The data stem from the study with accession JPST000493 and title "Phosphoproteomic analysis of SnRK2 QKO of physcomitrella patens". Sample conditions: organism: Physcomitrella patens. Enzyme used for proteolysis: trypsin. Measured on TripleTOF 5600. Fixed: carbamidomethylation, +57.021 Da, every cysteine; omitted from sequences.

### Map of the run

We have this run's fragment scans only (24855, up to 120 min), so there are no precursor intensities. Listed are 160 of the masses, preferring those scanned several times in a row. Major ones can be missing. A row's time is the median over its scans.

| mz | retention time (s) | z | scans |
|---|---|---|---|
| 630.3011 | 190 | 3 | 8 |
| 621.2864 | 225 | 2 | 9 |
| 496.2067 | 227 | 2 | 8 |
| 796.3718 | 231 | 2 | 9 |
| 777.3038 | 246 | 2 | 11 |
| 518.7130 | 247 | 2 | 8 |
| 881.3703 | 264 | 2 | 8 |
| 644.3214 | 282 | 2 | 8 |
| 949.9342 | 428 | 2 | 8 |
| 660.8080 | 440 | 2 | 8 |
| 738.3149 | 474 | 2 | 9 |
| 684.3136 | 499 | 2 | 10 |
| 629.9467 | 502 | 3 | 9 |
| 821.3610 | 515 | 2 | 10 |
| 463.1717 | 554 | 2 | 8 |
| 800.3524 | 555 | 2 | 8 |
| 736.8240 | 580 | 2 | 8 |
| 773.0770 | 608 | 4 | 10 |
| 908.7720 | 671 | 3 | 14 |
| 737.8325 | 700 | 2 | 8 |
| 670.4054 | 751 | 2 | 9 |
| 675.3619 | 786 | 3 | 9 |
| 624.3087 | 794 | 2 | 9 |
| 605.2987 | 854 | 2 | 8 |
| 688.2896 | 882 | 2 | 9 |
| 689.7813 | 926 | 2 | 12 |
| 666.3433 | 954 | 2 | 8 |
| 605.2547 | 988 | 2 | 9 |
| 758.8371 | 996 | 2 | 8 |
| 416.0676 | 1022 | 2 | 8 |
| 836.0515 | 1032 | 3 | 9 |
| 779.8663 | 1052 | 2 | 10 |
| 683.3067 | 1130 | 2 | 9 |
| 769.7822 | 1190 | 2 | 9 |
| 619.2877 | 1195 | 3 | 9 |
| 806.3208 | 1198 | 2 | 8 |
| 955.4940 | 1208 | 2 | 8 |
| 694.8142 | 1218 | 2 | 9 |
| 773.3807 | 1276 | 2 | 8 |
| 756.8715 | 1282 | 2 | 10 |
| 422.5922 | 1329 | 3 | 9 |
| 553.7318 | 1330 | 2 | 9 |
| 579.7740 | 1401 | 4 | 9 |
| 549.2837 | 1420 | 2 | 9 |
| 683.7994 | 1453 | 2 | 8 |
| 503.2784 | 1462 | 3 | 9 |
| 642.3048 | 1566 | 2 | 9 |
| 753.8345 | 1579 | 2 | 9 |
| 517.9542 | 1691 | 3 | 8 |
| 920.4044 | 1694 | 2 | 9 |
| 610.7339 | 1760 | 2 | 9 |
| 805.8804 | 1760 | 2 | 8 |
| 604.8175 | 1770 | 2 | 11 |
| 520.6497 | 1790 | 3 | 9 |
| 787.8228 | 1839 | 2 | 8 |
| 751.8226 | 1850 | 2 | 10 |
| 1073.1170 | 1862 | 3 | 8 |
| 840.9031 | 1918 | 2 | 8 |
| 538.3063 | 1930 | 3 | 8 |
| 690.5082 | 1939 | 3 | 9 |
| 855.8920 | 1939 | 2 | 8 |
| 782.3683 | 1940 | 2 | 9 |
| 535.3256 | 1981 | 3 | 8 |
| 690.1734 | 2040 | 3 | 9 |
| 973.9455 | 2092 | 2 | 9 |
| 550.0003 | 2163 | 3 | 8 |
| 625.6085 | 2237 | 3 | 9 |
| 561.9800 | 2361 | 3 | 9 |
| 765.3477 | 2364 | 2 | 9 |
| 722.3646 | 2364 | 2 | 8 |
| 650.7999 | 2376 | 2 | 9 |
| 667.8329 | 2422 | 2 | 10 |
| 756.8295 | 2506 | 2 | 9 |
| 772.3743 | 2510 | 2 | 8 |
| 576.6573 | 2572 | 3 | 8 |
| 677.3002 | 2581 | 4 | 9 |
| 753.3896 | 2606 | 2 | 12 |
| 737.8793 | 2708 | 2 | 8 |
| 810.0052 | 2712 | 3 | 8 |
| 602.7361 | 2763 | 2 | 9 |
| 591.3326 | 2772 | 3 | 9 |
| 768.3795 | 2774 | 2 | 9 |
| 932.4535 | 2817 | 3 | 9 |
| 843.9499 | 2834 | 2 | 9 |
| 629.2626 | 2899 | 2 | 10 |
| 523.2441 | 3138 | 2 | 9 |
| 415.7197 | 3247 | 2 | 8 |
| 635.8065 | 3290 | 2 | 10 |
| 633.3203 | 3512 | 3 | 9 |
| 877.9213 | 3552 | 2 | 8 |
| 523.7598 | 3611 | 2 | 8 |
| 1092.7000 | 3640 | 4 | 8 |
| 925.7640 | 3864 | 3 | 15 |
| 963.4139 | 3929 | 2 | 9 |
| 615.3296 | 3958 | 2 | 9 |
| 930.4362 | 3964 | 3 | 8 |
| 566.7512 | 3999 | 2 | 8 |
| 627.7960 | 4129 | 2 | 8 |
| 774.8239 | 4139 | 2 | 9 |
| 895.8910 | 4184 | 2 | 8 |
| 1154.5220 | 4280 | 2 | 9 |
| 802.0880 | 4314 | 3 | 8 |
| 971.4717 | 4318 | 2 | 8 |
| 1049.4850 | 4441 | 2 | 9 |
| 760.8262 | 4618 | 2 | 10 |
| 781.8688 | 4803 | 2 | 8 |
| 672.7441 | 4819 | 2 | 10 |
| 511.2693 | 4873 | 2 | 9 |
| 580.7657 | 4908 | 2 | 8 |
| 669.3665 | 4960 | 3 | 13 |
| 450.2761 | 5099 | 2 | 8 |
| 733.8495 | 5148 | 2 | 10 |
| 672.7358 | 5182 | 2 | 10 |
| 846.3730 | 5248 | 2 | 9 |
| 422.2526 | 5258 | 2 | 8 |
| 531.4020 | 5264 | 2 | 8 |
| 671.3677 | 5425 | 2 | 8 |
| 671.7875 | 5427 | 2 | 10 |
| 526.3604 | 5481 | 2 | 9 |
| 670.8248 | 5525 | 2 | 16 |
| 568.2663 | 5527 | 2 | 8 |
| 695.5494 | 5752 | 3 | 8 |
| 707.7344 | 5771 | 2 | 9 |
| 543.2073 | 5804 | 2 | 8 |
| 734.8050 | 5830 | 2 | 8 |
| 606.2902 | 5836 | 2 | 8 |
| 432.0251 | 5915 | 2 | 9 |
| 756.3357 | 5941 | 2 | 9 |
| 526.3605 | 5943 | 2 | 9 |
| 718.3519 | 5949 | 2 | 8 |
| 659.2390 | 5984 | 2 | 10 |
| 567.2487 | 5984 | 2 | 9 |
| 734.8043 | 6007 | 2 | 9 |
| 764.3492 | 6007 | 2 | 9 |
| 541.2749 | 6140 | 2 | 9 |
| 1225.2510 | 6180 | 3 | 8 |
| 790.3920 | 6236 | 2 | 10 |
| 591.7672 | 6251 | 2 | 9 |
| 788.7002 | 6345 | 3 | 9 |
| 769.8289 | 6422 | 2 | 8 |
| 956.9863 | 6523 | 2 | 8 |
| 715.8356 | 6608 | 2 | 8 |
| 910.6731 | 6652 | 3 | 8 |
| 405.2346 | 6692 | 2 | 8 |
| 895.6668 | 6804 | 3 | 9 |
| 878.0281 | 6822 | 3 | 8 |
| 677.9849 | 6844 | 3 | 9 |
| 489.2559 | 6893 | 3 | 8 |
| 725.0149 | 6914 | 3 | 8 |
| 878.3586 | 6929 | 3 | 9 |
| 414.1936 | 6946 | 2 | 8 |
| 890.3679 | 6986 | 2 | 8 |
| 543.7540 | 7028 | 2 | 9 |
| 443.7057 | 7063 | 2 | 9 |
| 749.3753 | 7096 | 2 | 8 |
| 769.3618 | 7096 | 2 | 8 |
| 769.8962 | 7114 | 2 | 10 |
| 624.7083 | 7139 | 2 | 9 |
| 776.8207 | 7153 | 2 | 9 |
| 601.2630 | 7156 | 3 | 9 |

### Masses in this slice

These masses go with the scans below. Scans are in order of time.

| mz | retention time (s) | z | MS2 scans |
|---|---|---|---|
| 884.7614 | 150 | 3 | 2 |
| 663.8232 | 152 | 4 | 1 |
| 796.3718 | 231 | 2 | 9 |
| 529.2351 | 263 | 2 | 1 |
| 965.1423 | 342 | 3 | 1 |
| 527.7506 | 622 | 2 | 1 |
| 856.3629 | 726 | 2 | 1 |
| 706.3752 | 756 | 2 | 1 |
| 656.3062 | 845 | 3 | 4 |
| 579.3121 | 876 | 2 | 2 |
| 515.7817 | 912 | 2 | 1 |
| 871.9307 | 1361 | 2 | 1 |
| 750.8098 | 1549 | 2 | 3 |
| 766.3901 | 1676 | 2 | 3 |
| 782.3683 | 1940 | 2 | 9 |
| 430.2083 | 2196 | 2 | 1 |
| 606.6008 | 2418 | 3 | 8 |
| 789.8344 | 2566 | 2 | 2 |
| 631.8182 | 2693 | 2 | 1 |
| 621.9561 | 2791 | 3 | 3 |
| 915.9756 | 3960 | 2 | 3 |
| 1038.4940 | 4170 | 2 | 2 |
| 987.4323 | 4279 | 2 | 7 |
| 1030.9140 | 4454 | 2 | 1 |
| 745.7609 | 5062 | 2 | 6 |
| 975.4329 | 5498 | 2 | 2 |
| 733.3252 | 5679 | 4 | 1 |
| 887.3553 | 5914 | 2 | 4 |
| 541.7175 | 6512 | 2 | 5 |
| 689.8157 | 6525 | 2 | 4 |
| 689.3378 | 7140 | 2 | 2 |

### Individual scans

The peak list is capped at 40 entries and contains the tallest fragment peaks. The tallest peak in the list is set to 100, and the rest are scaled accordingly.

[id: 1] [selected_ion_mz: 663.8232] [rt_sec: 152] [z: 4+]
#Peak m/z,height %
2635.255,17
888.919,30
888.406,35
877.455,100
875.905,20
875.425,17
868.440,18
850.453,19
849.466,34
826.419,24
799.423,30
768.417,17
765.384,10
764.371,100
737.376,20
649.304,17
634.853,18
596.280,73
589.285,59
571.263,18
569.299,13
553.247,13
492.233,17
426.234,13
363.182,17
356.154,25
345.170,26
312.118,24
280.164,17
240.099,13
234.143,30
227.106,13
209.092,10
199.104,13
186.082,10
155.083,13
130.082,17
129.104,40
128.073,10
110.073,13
Candidate peptides:
- [-17.0265]-QAEQRPALSGSVDVHKS[+79.9663]PLPEESK: highly likely, 85%
- another sequence or form: less likely, 15%
Annotated peaks:
mz,ion
234.14,y2+
363.18,y3+
492.23,y4+
589.29,y5+
799.42,y7+
888.41,y16++
312.12,b3+
596.28,b5+
764.37,b7+
877.46,b8+
129.10,y1-H2O+
571.26,y5-H2O+
868.44,y8-H3PO4+
155.08,a2+
849.47,a8+
426.23,int(PALSG)
110.07,H immonium

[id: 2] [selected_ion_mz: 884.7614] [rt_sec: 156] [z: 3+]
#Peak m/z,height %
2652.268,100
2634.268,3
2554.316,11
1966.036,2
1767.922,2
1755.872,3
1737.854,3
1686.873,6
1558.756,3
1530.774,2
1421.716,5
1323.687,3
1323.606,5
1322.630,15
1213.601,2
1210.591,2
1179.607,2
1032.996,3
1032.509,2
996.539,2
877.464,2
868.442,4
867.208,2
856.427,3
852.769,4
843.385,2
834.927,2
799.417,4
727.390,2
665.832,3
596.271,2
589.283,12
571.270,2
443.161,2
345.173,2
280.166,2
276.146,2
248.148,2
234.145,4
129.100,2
Same neutral mass as scan 1, in a different charge state and at about the same time. Shared peaks include scan 1's b5+, b8+, y2+, y5+ and y7+.
Candidate peptides:
- [-17.0265]-QAEQRPALSGSVDVHKS[+79.9663]PLPEESK: highly likely, 90%
Annotated peaks:
mz,ion
234.15,y2+
589.28,y5+
799.42,y7+
665.83,y11++
596.27,b5+
877.46,b8+
1322.63,b13+
1421.72,b14+
1558.76,b15+
1686.87,b16+
1032.51,b19++
345.17,y3-H2O+
571.27,y5-H2O+
868.44,y8-H3PO4+
996.54,y9-H3PO4+
834.93,b16-H2O++
1755.87,b17-H3PO4+
1966.04,b19-H3PO4+
1530.77,a15+
2652.27,prec+

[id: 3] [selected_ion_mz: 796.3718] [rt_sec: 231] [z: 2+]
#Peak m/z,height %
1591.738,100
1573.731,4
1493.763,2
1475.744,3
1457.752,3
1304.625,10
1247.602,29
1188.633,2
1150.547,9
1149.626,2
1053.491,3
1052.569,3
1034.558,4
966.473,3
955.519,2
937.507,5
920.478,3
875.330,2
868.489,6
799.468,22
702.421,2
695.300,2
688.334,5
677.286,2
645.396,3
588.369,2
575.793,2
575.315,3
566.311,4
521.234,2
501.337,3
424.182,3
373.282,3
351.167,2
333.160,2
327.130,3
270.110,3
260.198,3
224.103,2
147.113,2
Candidate peptides:
- ESAGPPSS[+79.9663]PGGSGALLK: almost certain, 98%
Annotated peaks:
mz,ion
147.11,y1+
260.20,y2+
373.28,y3+
501.34,y5+
588.37,y6+
645.40,y7+
702.42,y8+
799.47,y9+
966.47,y10+
1053.49,y11+
1150.55,y12+
1247.60,y13+
1304.63,y14+
688.33,y15++
868.49,y10-H3PO4+
955.52,y11-H3PO4+
1052.57,y12-H3PO4+
1149.63,y13-H3PO4+
575.32,y13-H3PO4++
270.11,b3-H2O+
327.13,b4-H2O+
424.18,b5-H2O+
521.23,b6-H2O+
695.30,b8-H3PO4+
1591.74,prec+

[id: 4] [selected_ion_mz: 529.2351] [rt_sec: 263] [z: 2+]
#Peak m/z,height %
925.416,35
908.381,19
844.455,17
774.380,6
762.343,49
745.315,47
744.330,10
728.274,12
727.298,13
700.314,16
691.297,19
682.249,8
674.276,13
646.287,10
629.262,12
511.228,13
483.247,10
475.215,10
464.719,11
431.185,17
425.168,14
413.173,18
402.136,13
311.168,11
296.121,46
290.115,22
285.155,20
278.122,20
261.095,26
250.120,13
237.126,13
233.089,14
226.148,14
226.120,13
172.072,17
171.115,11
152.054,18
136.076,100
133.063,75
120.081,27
Candidate peptides:
- NGLENYAYN: highly likely, 95%
Annotated peaks:
mz,ion
133.06,y1+
296.12,y2+
172.07,b2+
285.16,b3+
691.30,b6+
762.34,b7+
925.42,b8+
674.28,b6-NH3+
744.33,b7-H2O+
745.32,b7-NH3+
908.38,b8-NH3+
136.08,Y immonium

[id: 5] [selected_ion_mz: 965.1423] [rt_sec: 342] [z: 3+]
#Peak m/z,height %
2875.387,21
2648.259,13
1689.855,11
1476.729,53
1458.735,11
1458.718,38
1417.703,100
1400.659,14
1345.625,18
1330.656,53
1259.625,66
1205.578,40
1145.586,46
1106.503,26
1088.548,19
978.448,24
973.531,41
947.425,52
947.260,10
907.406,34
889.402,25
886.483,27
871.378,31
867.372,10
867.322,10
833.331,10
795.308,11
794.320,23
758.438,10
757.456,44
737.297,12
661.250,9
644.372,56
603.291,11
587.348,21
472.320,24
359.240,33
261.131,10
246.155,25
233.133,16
Candidate peptides:
- M[+15.9949]ISTSEEIAQVGTISANGDSEIGDLLAR: almost certain, 99%
Annotated peaks:
mz,ion
246.16,y2+
359.24,y3+
472.32,y4+
587.35,y5+
644.37,y6+
757.46,y7+
886.48,y8+
973.53,y9+
1088.55,y10+
1145.59,y11+
1259.63,y12+
1330.66,y13+
1417.70,y14+
261.13,b2+
794.32,b7+
907.41,b8+
978.45,b9+
1106.50,b10+
1205.58,b11+
1476.73,b14+
2648.26,b26+
1400.66,y14-NH3+
889.40,b8-H2O+
1345.63,b13-H2O+
1458.72,b14-H2O+
233.13,a2+

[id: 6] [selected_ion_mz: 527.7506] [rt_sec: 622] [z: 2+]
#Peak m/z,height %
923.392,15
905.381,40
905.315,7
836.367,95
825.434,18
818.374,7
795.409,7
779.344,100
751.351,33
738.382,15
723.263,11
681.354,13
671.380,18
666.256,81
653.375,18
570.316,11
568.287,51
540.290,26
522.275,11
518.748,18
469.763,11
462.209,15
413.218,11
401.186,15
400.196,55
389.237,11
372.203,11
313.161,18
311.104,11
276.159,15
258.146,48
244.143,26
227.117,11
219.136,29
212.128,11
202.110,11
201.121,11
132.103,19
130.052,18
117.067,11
Candidate peptides:
- SRS[+79.9663]SPALGSL: about even, 55%
- SRSS[+79.9663]PALGSL: about even, 45%
Positional isomers that this scan does not fully resolve.
Annotated peaks under the best match:
mz,ion
132.10,y1+
219.14,y2+
276.16,y3+
389.24,y4+
244.14,b2+
666.26,b6+
779.34,b7+
836.37,b8+
923.39,b9+
462.21,b9++
201.12,y2-H2O+
258.15,y3-H2O+
227.12,b2-NH3+
313.16,b3-H3PO4+
400.20,b4-H3PO4+
568.29,b6-H3PO4+
738.38,b8-H3PO4+
825.43,b9-H3PO4+
905.38,b9-H2O+
413.22,b9-H3PO4++
751.35,a7+
518.75,prec-H2O++

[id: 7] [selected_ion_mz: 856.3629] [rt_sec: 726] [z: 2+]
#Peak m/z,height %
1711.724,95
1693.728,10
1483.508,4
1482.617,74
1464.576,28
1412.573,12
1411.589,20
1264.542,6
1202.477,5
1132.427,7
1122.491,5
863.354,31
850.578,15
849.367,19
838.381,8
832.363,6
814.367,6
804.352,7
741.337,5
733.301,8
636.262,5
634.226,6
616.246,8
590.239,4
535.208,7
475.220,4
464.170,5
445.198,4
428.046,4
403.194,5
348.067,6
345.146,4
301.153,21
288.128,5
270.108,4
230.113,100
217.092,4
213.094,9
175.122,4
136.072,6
Candidate peptides:
- YGQDATNVGDEGGFAPN: highly likely, 90%
Annotated peaks:
mz,ion
230.11,y2+
301.15,y3+
863.35,y9+
464.17,b4+
535.21,b5+
636.26,b6+
849.37,b8+
1411.59,b14+
1482.62,b15+
832.36,b8-NH3+
1464.58,b15-H2O+
1711.72,prec+

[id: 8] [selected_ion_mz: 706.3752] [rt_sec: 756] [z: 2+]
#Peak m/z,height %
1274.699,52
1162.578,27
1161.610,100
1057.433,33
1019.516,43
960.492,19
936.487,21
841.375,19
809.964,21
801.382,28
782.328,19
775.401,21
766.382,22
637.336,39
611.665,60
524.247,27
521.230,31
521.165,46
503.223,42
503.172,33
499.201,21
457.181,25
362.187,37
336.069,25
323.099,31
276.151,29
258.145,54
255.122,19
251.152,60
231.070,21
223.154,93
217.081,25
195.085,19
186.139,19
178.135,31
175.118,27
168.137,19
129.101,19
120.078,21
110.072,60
Candidate peptides:
- HIESGLEGLTVEK: almost certain, 99%
Annotated peaks:
mz,ion
1161.61,y11+
1274.70,y12+
251.15,b2+
524.25,b5+
637.34,b6+
766.38,b7+
936.49,b9+
258.15,y2-H2O+
362.19,b3-H2O+
1019.52,b10-H2O+
223.15,a2+
110.07,H immonium

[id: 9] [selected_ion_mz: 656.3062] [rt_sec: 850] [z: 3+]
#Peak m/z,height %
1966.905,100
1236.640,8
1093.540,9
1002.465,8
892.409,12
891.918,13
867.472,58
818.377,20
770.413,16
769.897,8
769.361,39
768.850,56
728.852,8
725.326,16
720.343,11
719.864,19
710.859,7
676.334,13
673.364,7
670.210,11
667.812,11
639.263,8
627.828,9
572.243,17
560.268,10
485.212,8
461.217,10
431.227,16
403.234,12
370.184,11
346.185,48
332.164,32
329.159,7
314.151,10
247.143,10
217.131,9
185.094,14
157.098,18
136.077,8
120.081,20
Candidate peptides: none found

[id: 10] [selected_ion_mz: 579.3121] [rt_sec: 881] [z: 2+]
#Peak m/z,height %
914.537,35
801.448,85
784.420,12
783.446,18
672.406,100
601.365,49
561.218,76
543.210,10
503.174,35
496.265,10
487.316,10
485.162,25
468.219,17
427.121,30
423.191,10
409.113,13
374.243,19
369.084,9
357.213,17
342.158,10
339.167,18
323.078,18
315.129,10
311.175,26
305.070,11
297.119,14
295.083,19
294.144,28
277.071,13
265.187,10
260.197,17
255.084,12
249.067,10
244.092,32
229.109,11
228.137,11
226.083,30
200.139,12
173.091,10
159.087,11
Candidate peptides:
- ENIEANLNLK: almost certain, 99%
Annotated peaks:
mz,ion
260.20,y2+
374.24,y3+
487.32,y4+
601.37,y5+
672.41,y6+
801.45,y7+
914.54,y8+
244.09,b2+
357.21,y3-NH3+
783.45,y7-H2O+
784.42,y7-NH3+
226.08,b2-H2O+
339.17,b3-H2O+
297.12,int(EAN-H2O)
315.13,int(EAN)

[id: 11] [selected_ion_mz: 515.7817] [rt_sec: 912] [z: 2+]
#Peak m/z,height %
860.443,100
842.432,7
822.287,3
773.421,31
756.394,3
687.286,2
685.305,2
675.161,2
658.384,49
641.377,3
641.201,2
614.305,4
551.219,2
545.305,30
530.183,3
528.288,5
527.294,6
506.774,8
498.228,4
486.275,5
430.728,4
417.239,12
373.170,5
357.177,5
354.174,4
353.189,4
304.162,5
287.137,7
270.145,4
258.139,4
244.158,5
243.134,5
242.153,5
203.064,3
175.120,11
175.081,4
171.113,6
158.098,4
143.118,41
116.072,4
Candidate peptides:
- GLSDLQLER: almost certain, 99%
Annotated peaks:
mz,ion
175.12,y1+
304.16,y2+
417.24,y3+
545.31,y4+
658.38,y5+
773.42,y6+
860.44,y7+
430.73,y7++
171.11,b2+
373.17,b4+
614.31,b6+
287.14,y2-NH3+
527.29,y4-H2O+
528.29,y4-NH3+
756.39,y6-NH3+
842.43,y7-H2O+
143.12,a2+
506.77,prec-H2O++
203.06,int(SD)
243.13,int(LE)
357.18,int(DLQ)

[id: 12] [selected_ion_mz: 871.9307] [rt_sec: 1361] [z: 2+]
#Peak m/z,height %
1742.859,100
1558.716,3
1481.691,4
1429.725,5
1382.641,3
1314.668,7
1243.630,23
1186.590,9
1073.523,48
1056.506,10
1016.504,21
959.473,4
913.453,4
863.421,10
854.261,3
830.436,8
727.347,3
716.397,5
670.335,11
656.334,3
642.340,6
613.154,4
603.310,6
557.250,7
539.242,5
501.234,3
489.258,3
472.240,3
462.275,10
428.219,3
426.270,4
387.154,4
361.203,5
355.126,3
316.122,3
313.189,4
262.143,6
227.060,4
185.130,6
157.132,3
Candidate peptides:
- ALEDAGLGGENLNQVDK: almost certain, 99%
Annotated peaks:
mz,ion
262.14,y2+
361.20,y3+
489.26,y4+
603.31,y5+
716.40,y6+
830.44,y7+
959.47,y8+
1016.50,y9+
1073.52,y10+
1186.59,y11+
1243.63,y12+
1314.67,y13+
1558.72,y15+
185.13,b2+
557.25,b6+
670.34,b7+
1382.64,b14+
472.24,y4-NH3+
1056.51,y10-NH3+
539.24,b6-H2O+
157.13,a2+
863.42,prec-NH3++
1742.86,prec+

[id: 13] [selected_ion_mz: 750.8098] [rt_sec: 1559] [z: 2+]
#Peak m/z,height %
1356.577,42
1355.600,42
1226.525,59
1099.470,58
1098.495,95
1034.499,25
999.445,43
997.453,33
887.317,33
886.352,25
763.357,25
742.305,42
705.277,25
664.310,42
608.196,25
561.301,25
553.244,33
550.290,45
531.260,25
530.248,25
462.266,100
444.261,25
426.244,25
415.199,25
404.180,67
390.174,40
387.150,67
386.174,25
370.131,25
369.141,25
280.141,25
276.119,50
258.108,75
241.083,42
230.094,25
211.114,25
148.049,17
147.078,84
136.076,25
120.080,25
Candidate peptides: not identified

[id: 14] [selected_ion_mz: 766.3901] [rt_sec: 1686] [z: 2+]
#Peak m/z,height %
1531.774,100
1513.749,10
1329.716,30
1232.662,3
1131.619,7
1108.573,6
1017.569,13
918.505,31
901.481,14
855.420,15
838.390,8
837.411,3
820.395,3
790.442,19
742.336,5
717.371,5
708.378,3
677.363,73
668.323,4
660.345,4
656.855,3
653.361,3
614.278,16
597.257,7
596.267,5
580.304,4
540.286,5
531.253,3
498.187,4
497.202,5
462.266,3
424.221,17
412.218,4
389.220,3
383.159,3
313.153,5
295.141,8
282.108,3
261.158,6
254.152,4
Candidate peptides:
- DSPTNVQLPGVYNK: almost certain, 99%
Annotated peaks:
mz,ion
261.16,y2+
424.22,y3+
580.30,y5+
677.36,y6+
790.44,y7+
918.51,y8+
1017.57,y9+
1131.62,y10+
1232.66,y11+
1329.72,y12+
614.28,b6+
742.34,b7+
855.42,b8+
1108.57,b11+
660.35,y6-NH3+
901.48,y8-NH3+
656.86,y12-NH3++
282.11,b3-H2O+
383.16,b4-H2O+
497.20,b5-H2O+
498.19,b5-NH3+
596.27,b6-H2O+
597.26,b6-NH3+
837.41,b8-H2O+
838.39,b8-NH3+
1531.77,prec+
295.14,int(PTN-H2O)
313.15,int(PTN)
412.22,int(PTNV)
531.25,int(PGVYN)
653.36,int(PTNVQL)

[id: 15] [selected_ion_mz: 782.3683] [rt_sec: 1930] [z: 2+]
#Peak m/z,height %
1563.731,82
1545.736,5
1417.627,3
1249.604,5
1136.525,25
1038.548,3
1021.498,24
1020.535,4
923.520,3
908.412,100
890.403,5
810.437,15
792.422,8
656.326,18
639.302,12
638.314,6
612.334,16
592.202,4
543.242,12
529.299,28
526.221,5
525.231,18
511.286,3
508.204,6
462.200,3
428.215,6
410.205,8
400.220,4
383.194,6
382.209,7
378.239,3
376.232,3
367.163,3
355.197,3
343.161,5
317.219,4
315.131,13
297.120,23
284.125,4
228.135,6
Candidate peptides:
- EANLDLPTT[+79.9663]PDAVK: highly likely, 95%
Annotated peaks:
mz,ion
317.22,y3+
529.30,y5+
908.41,y8+
1021.50,y9+
1136.53,y10+
1249.60,y11+
315.13,b3+
428.22,b4+
543.24,b5+
656.33,b6+
1417.63,b13+
511.29,y5-H2O+
612.33,y6-H3PO4+
810.44,y8-H3PO4+
890.40,y8-H2O+
923.52,y9-H3PO4+
1038.55,y10-H3PO4+
297.12,b3-H2O+
410.21,b4-H2O+
525.23,b5-H2O+
638.31,b6-H2O+
639.30,b6-NH3+
400.22,a4+
1563.73,prec+
228.14,int(NL)
284.13,int(PDA)
343.16,int(NLD)
383.19,int(PDAV)
592.20,int(PTT[+79.9663]PD)

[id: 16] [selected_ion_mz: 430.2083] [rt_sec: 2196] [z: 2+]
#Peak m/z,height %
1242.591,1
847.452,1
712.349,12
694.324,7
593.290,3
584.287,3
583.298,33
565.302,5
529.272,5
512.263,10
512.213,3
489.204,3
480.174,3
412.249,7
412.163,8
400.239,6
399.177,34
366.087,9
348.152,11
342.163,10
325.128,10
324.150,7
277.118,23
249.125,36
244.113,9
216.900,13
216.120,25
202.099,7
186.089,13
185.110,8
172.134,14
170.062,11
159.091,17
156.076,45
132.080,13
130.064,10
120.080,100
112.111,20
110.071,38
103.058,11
Candidate peptides: none found

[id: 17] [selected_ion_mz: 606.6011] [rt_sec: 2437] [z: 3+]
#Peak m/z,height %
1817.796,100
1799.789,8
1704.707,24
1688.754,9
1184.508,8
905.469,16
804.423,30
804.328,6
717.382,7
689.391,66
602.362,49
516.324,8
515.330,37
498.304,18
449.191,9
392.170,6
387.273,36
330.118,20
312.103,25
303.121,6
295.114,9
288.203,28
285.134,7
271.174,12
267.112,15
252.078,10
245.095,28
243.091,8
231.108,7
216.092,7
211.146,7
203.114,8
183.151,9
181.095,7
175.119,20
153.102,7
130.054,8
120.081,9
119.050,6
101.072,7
Candidate peptides: unassigned

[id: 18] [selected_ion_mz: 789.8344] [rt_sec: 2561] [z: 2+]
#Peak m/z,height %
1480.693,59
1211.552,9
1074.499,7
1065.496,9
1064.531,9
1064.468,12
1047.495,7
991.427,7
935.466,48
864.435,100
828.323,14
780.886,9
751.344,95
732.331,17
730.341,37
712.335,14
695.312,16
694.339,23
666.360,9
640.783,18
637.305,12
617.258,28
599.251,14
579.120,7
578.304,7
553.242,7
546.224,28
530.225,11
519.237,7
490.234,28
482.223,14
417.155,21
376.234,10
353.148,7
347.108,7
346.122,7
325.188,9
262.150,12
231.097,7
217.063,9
Candidate peptides:
- SLS[+79.9663]M[+15.9949]EALGGFNNSR: about even, 60%
- S[+79.9663]LSM[+15.9949]EALGGFNNSR: about even, 40%
Positional isomers that this scan does not fully resolve.
Annotated peaks under the best match:
mz,ion
262.15,y2+
490.23,y4+
637.31,y5+
694.34,y6+
751.34,y7+
864.44,y8+
935.47,y9+
1064.53,y10+
1211.55,y11+
828.32,b7+
1047.50,y10-NH3+
640.78,y12-H3PO4++
546.22,b5-H3PO4+
617.26,b6-H3PO4+
730.34,b7-H3PO4+

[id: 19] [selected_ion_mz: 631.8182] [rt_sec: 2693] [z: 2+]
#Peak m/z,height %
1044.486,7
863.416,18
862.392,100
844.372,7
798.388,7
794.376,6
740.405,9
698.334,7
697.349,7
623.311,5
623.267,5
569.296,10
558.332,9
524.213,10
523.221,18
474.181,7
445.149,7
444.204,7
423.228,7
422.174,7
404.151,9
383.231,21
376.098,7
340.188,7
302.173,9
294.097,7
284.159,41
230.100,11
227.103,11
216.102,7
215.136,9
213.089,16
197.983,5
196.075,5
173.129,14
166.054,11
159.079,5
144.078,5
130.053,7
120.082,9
Candidate peptides:
- SLTVPELTQQM[+15.9949]: almost certain, 99%
Annotated peaks:
mz,ion
166.05,y1+
422.17,y3+
523.22,y4+
862.39,y7+
302.17,b3+
284.16,b3-H2O+
383.23,b4-H2O+
173.13,a2+
623.31,prec-NH3++
227.10,int(PE)
340.19,int(PEL)
569.30,int(PELTQ)

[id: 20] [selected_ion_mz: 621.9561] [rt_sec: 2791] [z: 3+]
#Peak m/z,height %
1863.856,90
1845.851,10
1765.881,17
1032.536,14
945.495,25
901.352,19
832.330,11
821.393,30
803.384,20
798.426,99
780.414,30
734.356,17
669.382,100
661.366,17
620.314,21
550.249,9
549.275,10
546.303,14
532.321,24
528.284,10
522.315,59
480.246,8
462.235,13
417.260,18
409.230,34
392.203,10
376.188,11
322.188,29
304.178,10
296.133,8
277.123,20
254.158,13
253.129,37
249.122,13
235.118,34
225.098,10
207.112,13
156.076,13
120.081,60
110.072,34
Candidate peptides:
- LAHSAS[+79.9663]ANSFEFLRPH: about even, 55%
- LAHS[+79.9663]ASANSFEFLRPH: about even, 40%
Positional isomers that this scan does not fully resolve.
Annotated peaks under the best match:
mz,ion
156.08,y1+
253.13,y2+
409.23,y3+
522.32,y4+
669.38,y5+
798.43,y6+
945.50,y7+
1032.54,y8+
322.19,b3+
832.33,b8+
235.12,y2-H2O+
392.20,y3-NH3+
780.41,y6-H2O+
304.18,b3-H2O+
549.28,b6-H3PO4+
620.31,b7-H3PO4+
734.36,b8-H3PO4+
821.39,b9-H3PO4+
901.35,b9-H2O+
1863.86,prec+
225.10,int(HS)
296.13,int(AHS)
417.26,int(FLR)
546.30,int(EFLR)
110.07,H immonium
120.08,F immonium

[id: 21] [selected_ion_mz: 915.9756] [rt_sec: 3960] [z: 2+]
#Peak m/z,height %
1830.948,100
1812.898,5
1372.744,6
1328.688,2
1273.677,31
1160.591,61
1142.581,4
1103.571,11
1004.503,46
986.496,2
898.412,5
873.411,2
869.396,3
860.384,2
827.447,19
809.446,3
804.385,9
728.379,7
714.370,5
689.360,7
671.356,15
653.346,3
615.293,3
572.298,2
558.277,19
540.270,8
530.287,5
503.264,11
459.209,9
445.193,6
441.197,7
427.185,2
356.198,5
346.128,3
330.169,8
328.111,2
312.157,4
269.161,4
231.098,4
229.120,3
Candidate peptides:
- LDTEVIGVSIDSVFSHL: almost certain, 99%
Annotated peaks:
mz,ion
269.16,y2+
356.20,y3+
503.26,y4+
689.36,y6+
804.39,y7+
1004.50,y9+
1103.57,y10+
1160.59,y11+
1273.68,y12+
1372.74,y13+
229.12,b2+
330.17,b3+
459.21,b4+
558.28,b5+
671.36,b6+
728.38,b7+
827.45,b8+
1142.58,b11+
1328.69,b13+
986.50,y9-H2O+
312.16,b3-H2O+
441.20,b4-H2O+
540.27,b5-H2O+
653.35,b6-H2O+
809.45,b8-H2O+
1830.95,prec+
231.10,int(TE)
445.19,int(DTEV)

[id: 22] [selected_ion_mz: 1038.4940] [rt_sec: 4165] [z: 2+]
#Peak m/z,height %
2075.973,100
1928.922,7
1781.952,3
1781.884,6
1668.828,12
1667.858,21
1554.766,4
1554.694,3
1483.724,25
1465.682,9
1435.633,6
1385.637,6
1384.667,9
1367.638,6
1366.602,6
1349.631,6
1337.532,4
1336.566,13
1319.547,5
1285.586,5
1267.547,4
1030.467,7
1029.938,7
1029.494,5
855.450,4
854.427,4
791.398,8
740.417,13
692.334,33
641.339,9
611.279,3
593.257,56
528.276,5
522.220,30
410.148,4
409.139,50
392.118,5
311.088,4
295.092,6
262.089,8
Candidate peptides:
- LIVDEAVNDDNSVVALNM[+15.9949]E: almost certain, 99%
Annotated peaks:
mz,ion
295.09,y2+
409.14,y3+
522.22,y4+
593.26,y5+
692.33,y6+
791.40,y7+
1336.57,y12+
1435.63,y13+
641.34,b6+
740.42,b7+
1285.59,b12+
1384.67,b13+
1483.72,b14+
1554.77,b15+
1667.86,b16+
1781.88,b17+
1928.92,b18+
392.12,y3-NH3+
1319.55,y12-NH3+
1367.64,b13-NH3+
1029.49,prec-H2O++
2075.97,prec+

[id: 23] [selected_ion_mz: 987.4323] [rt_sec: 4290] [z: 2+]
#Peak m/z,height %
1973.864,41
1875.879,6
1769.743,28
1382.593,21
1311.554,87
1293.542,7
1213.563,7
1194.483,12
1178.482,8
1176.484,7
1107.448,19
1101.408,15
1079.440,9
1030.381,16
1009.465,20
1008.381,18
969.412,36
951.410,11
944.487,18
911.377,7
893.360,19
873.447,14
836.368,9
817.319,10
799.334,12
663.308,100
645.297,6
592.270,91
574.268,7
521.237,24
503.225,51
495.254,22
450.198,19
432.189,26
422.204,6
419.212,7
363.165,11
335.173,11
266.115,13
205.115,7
Candidate peptides:
- [-17.0265]-QGPPSAAAPIAS[+79.9663]PM[+15.9949]AEDVSV: highly likely, 95%
Annotated peaks:
mz,ion
205.12,y2+
419.21,y4+
1030.38,y9+
1101.41,y10+
1311.55,y12+
1382.59,y13+
266.12,b3+
363.17,b4+
450.20,b5+
521.24,b6+
592.27,b7+
663.31,b8+
873.45,b10+
944.49,b11+
1769.74,b18+
1213.56,y12-H3PO4+
1293.54,y12-H2O+
432.19,b5-H2O+
503.23,b6-H2O+
574.27,b7-H2O+
645.30,b8-H2O+
335.17,a4+
422.20,a5+
1973.86,prec+
495.25,int(PPSAAA)

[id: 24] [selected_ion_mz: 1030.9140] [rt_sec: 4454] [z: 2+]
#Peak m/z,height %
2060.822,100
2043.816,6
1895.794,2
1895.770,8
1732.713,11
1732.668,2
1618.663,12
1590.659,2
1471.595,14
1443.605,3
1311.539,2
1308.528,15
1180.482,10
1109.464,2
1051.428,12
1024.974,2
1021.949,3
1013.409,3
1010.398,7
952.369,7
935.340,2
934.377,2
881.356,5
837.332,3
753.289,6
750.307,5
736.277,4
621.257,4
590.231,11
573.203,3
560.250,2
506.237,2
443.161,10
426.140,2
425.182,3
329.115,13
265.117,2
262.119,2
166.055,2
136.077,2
Candidate peptides:
- RADYDESDVEQYFNYM[+15.9949]: almost certain, 99%
Annotated peaks:
mz,ion
166.06,y1+
329.12,y2+
443.16,y3+
590.23,y4+
753.29,y5+
881.36,y6+
1010.40,y7+
1109.46,y8+
1311.54,y10+
506.24,b4+
621.26,b5+
750.31,b6+
837.33,b7+
952.37,b8+
1051.43,b9+
1180.48,b10+
1308.53,b11+
1471.60,b12+
1618.66,b13+
1732.71,b14+
1895.77,b15+
265.12,y2-CH4SO+
426.14,y3-NH3+
573.20,y4-NH3+
736.28,y5-NH3+
935.34,b8-NH3+
1443.61,a12+
2060.82,prec+
262.12,int(FN)
425.18,int(YFN)
136.08,Y immonium

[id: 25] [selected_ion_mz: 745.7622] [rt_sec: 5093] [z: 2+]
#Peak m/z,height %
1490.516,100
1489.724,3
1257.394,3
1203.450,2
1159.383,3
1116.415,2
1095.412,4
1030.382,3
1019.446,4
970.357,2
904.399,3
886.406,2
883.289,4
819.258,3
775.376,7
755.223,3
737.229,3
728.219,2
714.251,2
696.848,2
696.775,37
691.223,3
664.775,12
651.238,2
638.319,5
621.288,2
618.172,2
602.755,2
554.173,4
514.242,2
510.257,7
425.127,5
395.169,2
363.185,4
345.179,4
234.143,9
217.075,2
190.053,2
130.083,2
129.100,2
Candidate peptides:
- [+42.0106]-M[+15.9949]S[+79.9663]DDEHQFESK: almost certain, 99%
Annotated peaks:
mz,ion
234.14,y2+
363.19,y3+
510.26,y4+
638.32,y5+
775.38,y6+
904.40,y7+
1019.45,y8+
651.24,y10++
190.05,b1+
1257.39,b9+
345.18,y3-H2O+
621.29,y5-NH3+
886.41,y7-H2O+
618.17,b5-H3PO4+
755.22,b6-H3PO4+
883.29,b7-H3PO4+
1159.38,b9-H3PO4+
696.78,prec-H3PO4++
1490.52,prec+
395.17,int(EHQ)

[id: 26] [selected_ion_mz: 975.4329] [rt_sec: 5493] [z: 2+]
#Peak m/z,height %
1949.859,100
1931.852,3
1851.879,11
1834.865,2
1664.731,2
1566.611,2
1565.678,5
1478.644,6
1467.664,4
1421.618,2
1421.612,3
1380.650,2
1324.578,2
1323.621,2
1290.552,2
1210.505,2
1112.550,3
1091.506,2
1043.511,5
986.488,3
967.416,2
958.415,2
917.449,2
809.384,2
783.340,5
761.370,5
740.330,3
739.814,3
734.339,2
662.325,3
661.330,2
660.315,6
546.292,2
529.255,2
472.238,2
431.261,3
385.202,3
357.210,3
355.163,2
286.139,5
Candidate peptides:
- AVDVSGPNS[+79.9663]GPQTGGDNAVK: almost certain, 99%
Annotated peaks:
mz,ion
431.26,y4+
546.29,y5+
761.37,y8+
986.49,y10+
1043.51,y11+
1210.51,y12+
1324.58,y13+
1421.61,y14+
1478.64,y15+
739.81,y15++
1565.68,y16+
783.34,y16++
1664.73,y17+
286.14,b3+
385.20,b4+
472.24,b5+
529.26,b6+
1290.55,b13+
1112.55,y12-H3PO4+
1323.62,y14-H3PO4+
662.33,y14-H3PO4++
1380.65,y15-H3PO4+
1467.66,y16-H3PO4+
734.34,y16-H3PO4++
809.38,b9-H3PO4+
1091.51,b12-H3PO4+
1421.62,b16-H3PO4+
357.21,a4+
1949.86,prec+

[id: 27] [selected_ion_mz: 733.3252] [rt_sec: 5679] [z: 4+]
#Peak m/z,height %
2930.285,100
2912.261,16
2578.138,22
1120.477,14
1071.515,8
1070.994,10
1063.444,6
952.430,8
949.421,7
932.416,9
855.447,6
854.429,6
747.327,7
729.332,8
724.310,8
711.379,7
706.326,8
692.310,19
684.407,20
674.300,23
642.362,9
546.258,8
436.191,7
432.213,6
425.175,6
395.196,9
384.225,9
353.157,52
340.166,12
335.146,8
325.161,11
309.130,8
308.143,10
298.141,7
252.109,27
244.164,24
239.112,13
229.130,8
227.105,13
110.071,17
Candidate peptides:
- GGHTPGGQPEAEAEHSVAHENGAVEGT[+79.9663]PK: highly likely, 90%
Annotated peaks:
mz,ion
244.16,y2+
425.18,y3+
952.43,y9+
2578.14,y25+
252.11,b3+
353.16,b4+
692.31,b8+
384.23,y4-H3PO4+
854.43,y9-H3PO4+
1063.44,y10-H2O+
729.33,y14-H2O++
1070.99,y21-H3PO4++
335.15,b4-H2O+
674.30,b8-H2O+
325.16,a4+
2930.29,prec+
239.11,int(HT)
298.14,int(PEA)
110.07,H immonium

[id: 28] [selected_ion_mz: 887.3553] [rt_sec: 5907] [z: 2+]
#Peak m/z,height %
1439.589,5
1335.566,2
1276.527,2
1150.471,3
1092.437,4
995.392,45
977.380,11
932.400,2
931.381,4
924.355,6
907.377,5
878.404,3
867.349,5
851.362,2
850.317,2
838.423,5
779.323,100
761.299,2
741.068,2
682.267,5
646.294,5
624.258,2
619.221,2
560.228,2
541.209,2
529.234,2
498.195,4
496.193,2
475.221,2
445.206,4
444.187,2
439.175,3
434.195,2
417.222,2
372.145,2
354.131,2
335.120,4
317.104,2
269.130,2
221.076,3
Candidate peptides:
- M[+15.9949]YQGGAGGEGAPPSYGGSD: almost certain, 99%
Annotated peaks:
mz,ion
221.08,y2+
335.12,y4+
682.27,y7+
779.32,y8+
907.38,y10+
1150.47,y13+
1335.57,y16+
496.19,b4+
924.36,b10+
995.39,b11+
1092.44,b12+
1276.53,b14+
1439.59,b15+
317.10,y4-H2O+
761.30,y8-H2O+
850.32,b9-NH3+
977.38,b11-H2O+
445.21,int(PPSY)

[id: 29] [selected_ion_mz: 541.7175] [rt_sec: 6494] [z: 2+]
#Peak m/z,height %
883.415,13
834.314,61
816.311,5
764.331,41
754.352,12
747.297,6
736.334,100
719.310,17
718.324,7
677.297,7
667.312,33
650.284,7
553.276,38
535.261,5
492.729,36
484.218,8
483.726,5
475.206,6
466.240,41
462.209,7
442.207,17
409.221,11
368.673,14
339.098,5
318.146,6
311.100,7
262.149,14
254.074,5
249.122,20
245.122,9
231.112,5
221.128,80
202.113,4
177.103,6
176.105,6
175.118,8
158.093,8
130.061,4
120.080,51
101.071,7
Candidate peptides:
- TFS[+79.9663]NSGFSR: almost certain, 99%
Annotated peaks:
mz,ion
175.12,y1+
262.15,y2+
409.22,y3+
466.24,y4+
553.28,y5+
667.31,y6+
834.31,y7+
249.12,b2+
158.09,y1-NH3+
245.12,y2-NH3+
535.26,y5-H2O+
650.28,y6-NH3+
736.33,y7-H3PO4+
816.31,y7-H2O+
368.67,y7-H3PO4++
883.42,y8-H3PO4+
442.21,y8-H3PO4++
231.11,b2-H2O+
318.15,b3-H3PO4+
221.13,a2+
492.73,prec-H3PO4++
120.08,F immonium

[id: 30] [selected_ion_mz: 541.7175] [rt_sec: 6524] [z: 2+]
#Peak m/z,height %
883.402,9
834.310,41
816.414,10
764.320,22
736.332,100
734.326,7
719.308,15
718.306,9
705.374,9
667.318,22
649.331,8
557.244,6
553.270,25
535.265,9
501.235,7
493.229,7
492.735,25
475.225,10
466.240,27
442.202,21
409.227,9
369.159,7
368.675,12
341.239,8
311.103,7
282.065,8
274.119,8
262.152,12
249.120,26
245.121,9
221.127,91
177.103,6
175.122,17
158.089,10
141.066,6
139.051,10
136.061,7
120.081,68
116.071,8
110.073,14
Same precursor as scan 29. Shared peaks include that scan's b2+, y2+, y3+, y4+, y5+, y6+ and y7+.
Candidate peptides:
- TFS[+79.9663]NSGFSR: almost certain, 99%
Annotated peaks:
mz,ion
262.15,y2+
409.23,y3+
466.24,y4+
553.27,y5+
667.32,y6+
834.31,y7+
249.12,b2+
245.12,y2-NH3+
535.27,y5-H2O+
736.33,y7-H3PO4+
368.68,y7-H3PO4++
883.40,y8-H3PO4+
442.20,y8-H3PO4++
221.13,a2+
492.74,prec-H3PO4++
120.08,F immonium

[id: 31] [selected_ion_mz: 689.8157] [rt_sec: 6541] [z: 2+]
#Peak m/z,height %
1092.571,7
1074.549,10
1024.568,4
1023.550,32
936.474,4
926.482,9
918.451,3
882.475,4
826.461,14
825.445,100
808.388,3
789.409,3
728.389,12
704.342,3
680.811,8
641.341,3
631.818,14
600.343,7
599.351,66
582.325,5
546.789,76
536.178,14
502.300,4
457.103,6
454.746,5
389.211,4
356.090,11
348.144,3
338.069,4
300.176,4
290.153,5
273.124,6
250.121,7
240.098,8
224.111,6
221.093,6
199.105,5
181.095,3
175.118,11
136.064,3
Candidate peptides:
- STS[+79.9663]PTPEPLVDR: highly likely, 95%
Annotated peaks:
mz,ion
175.12,y1+
389.21,y3+
502.30,y4+
599.35,y5+
728.39,y6+
825.45,y7+
926.48,y8+
1023.55,y9+
356.09,b3+
273.12,y2-NH3+
582.33,y5-NH3+
454.75,y8-H2O++
1092.57,y10-H3PO4+
546.79,y10-H3PO4++
338.07,b3-H2O+
536.18,b5-H2O+
680.81,prec-H2O++

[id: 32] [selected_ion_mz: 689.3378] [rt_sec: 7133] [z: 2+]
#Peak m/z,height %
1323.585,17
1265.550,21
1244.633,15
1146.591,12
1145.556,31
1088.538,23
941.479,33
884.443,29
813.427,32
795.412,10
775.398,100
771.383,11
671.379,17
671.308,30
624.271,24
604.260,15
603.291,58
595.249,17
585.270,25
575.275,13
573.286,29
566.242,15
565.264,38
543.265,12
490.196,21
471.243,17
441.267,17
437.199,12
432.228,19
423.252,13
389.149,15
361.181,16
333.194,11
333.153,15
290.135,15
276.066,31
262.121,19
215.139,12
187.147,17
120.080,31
Candidate peptides:
- TLCDLPIAGFGVD: almost certain, 99%
Annotated peaks:
mz,ion
290.14,y3+
437.20,y4+
565.26,y6+
775.40,y8+
215.14,b2+
490.20,b4+
603.29,b5+
813.43,b7+
884.44,b8+
941.48,b9+
1088.54,b10+
1145.56,b11+
1244.63,b12+
585.27,b5-H2O+
795.41,b7-H2O+
187.15,a2+
276.07,int(CD)
333.15,int(AGFG)
389.15,int(LCD)
120.08,F immonium

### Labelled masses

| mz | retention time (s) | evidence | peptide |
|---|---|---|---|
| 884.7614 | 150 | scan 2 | [-17.0265]-QAEQRPALSGSVDVHKS[+79.9663]PLPEESK |
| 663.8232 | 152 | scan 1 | [-17.0265]-QAEQRPALSGSVDVHKS[+79.9663]PLPEESK |
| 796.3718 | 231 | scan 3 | ESAGPPSS[+79.9663]PGGSGALLK |
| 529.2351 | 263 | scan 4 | NGLENYAYN |
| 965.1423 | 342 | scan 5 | M[+15.9949]ISTSEEIAQVGTISANGDSEIGDLLAR |
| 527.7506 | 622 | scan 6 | SRS[+79.9663]SPALGSL (site uncertain) |
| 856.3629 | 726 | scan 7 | YGQDATNVGDEGGFAPN |
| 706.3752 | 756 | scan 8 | HIESGLEGLTVEK |
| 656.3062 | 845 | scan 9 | no label |
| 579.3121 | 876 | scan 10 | ENIEANLNLK |
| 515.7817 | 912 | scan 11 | GLSDLQLER |
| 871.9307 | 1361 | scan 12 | ALEDAGLGGENLNQVDK |
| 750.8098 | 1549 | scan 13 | no label |
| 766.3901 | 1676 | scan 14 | DSPTNVQLPGVYNK |
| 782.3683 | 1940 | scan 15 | EANLDLPTT[+79.9663]PDAVK |
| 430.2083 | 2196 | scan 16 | no label |
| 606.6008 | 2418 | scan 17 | no label |
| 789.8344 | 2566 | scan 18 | SLS[+79.9663]M[+15.9949]EALGGFNNSR (site uncertain) |
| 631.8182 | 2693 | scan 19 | SLTVPELTQQM[+15.9949] |
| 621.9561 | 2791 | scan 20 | LAHSAS[+79.9663]ANSFEFLRPH (site uncertain) |
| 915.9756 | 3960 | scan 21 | LDTEVIGVSIDSVFSHL |
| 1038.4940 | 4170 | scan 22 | LIVDEAVNDDNSVVALNM[+15.9949]E |
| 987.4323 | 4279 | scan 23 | [-17.0265]-QGPPSAAAPIAS[+79.9663]PM[+15.9949]AEDVSV |
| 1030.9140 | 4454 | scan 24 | RADYDESDVEQYFNYM[+15.9949] |
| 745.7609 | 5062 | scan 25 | [+42.0106]-M[+15.9949]S[+79.9663]DDEHQFESK |
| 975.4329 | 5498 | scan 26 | AVDVSGPNS[+79.9663]GPQTGGDNAVK |
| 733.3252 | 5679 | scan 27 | GGHTPGGQPEAEAEHSVAHENGAVEGT[+79.9663]PK |
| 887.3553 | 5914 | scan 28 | M[+15.9949]YQGGAGGEGAPPSYGGSD |
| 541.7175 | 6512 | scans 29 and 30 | TFS[+79.9663]NSGFSR |
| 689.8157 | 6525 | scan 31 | STS[+79.9663]PTPEPLVDR |
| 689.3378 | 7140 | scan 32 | TLCDLPIAGFGVD |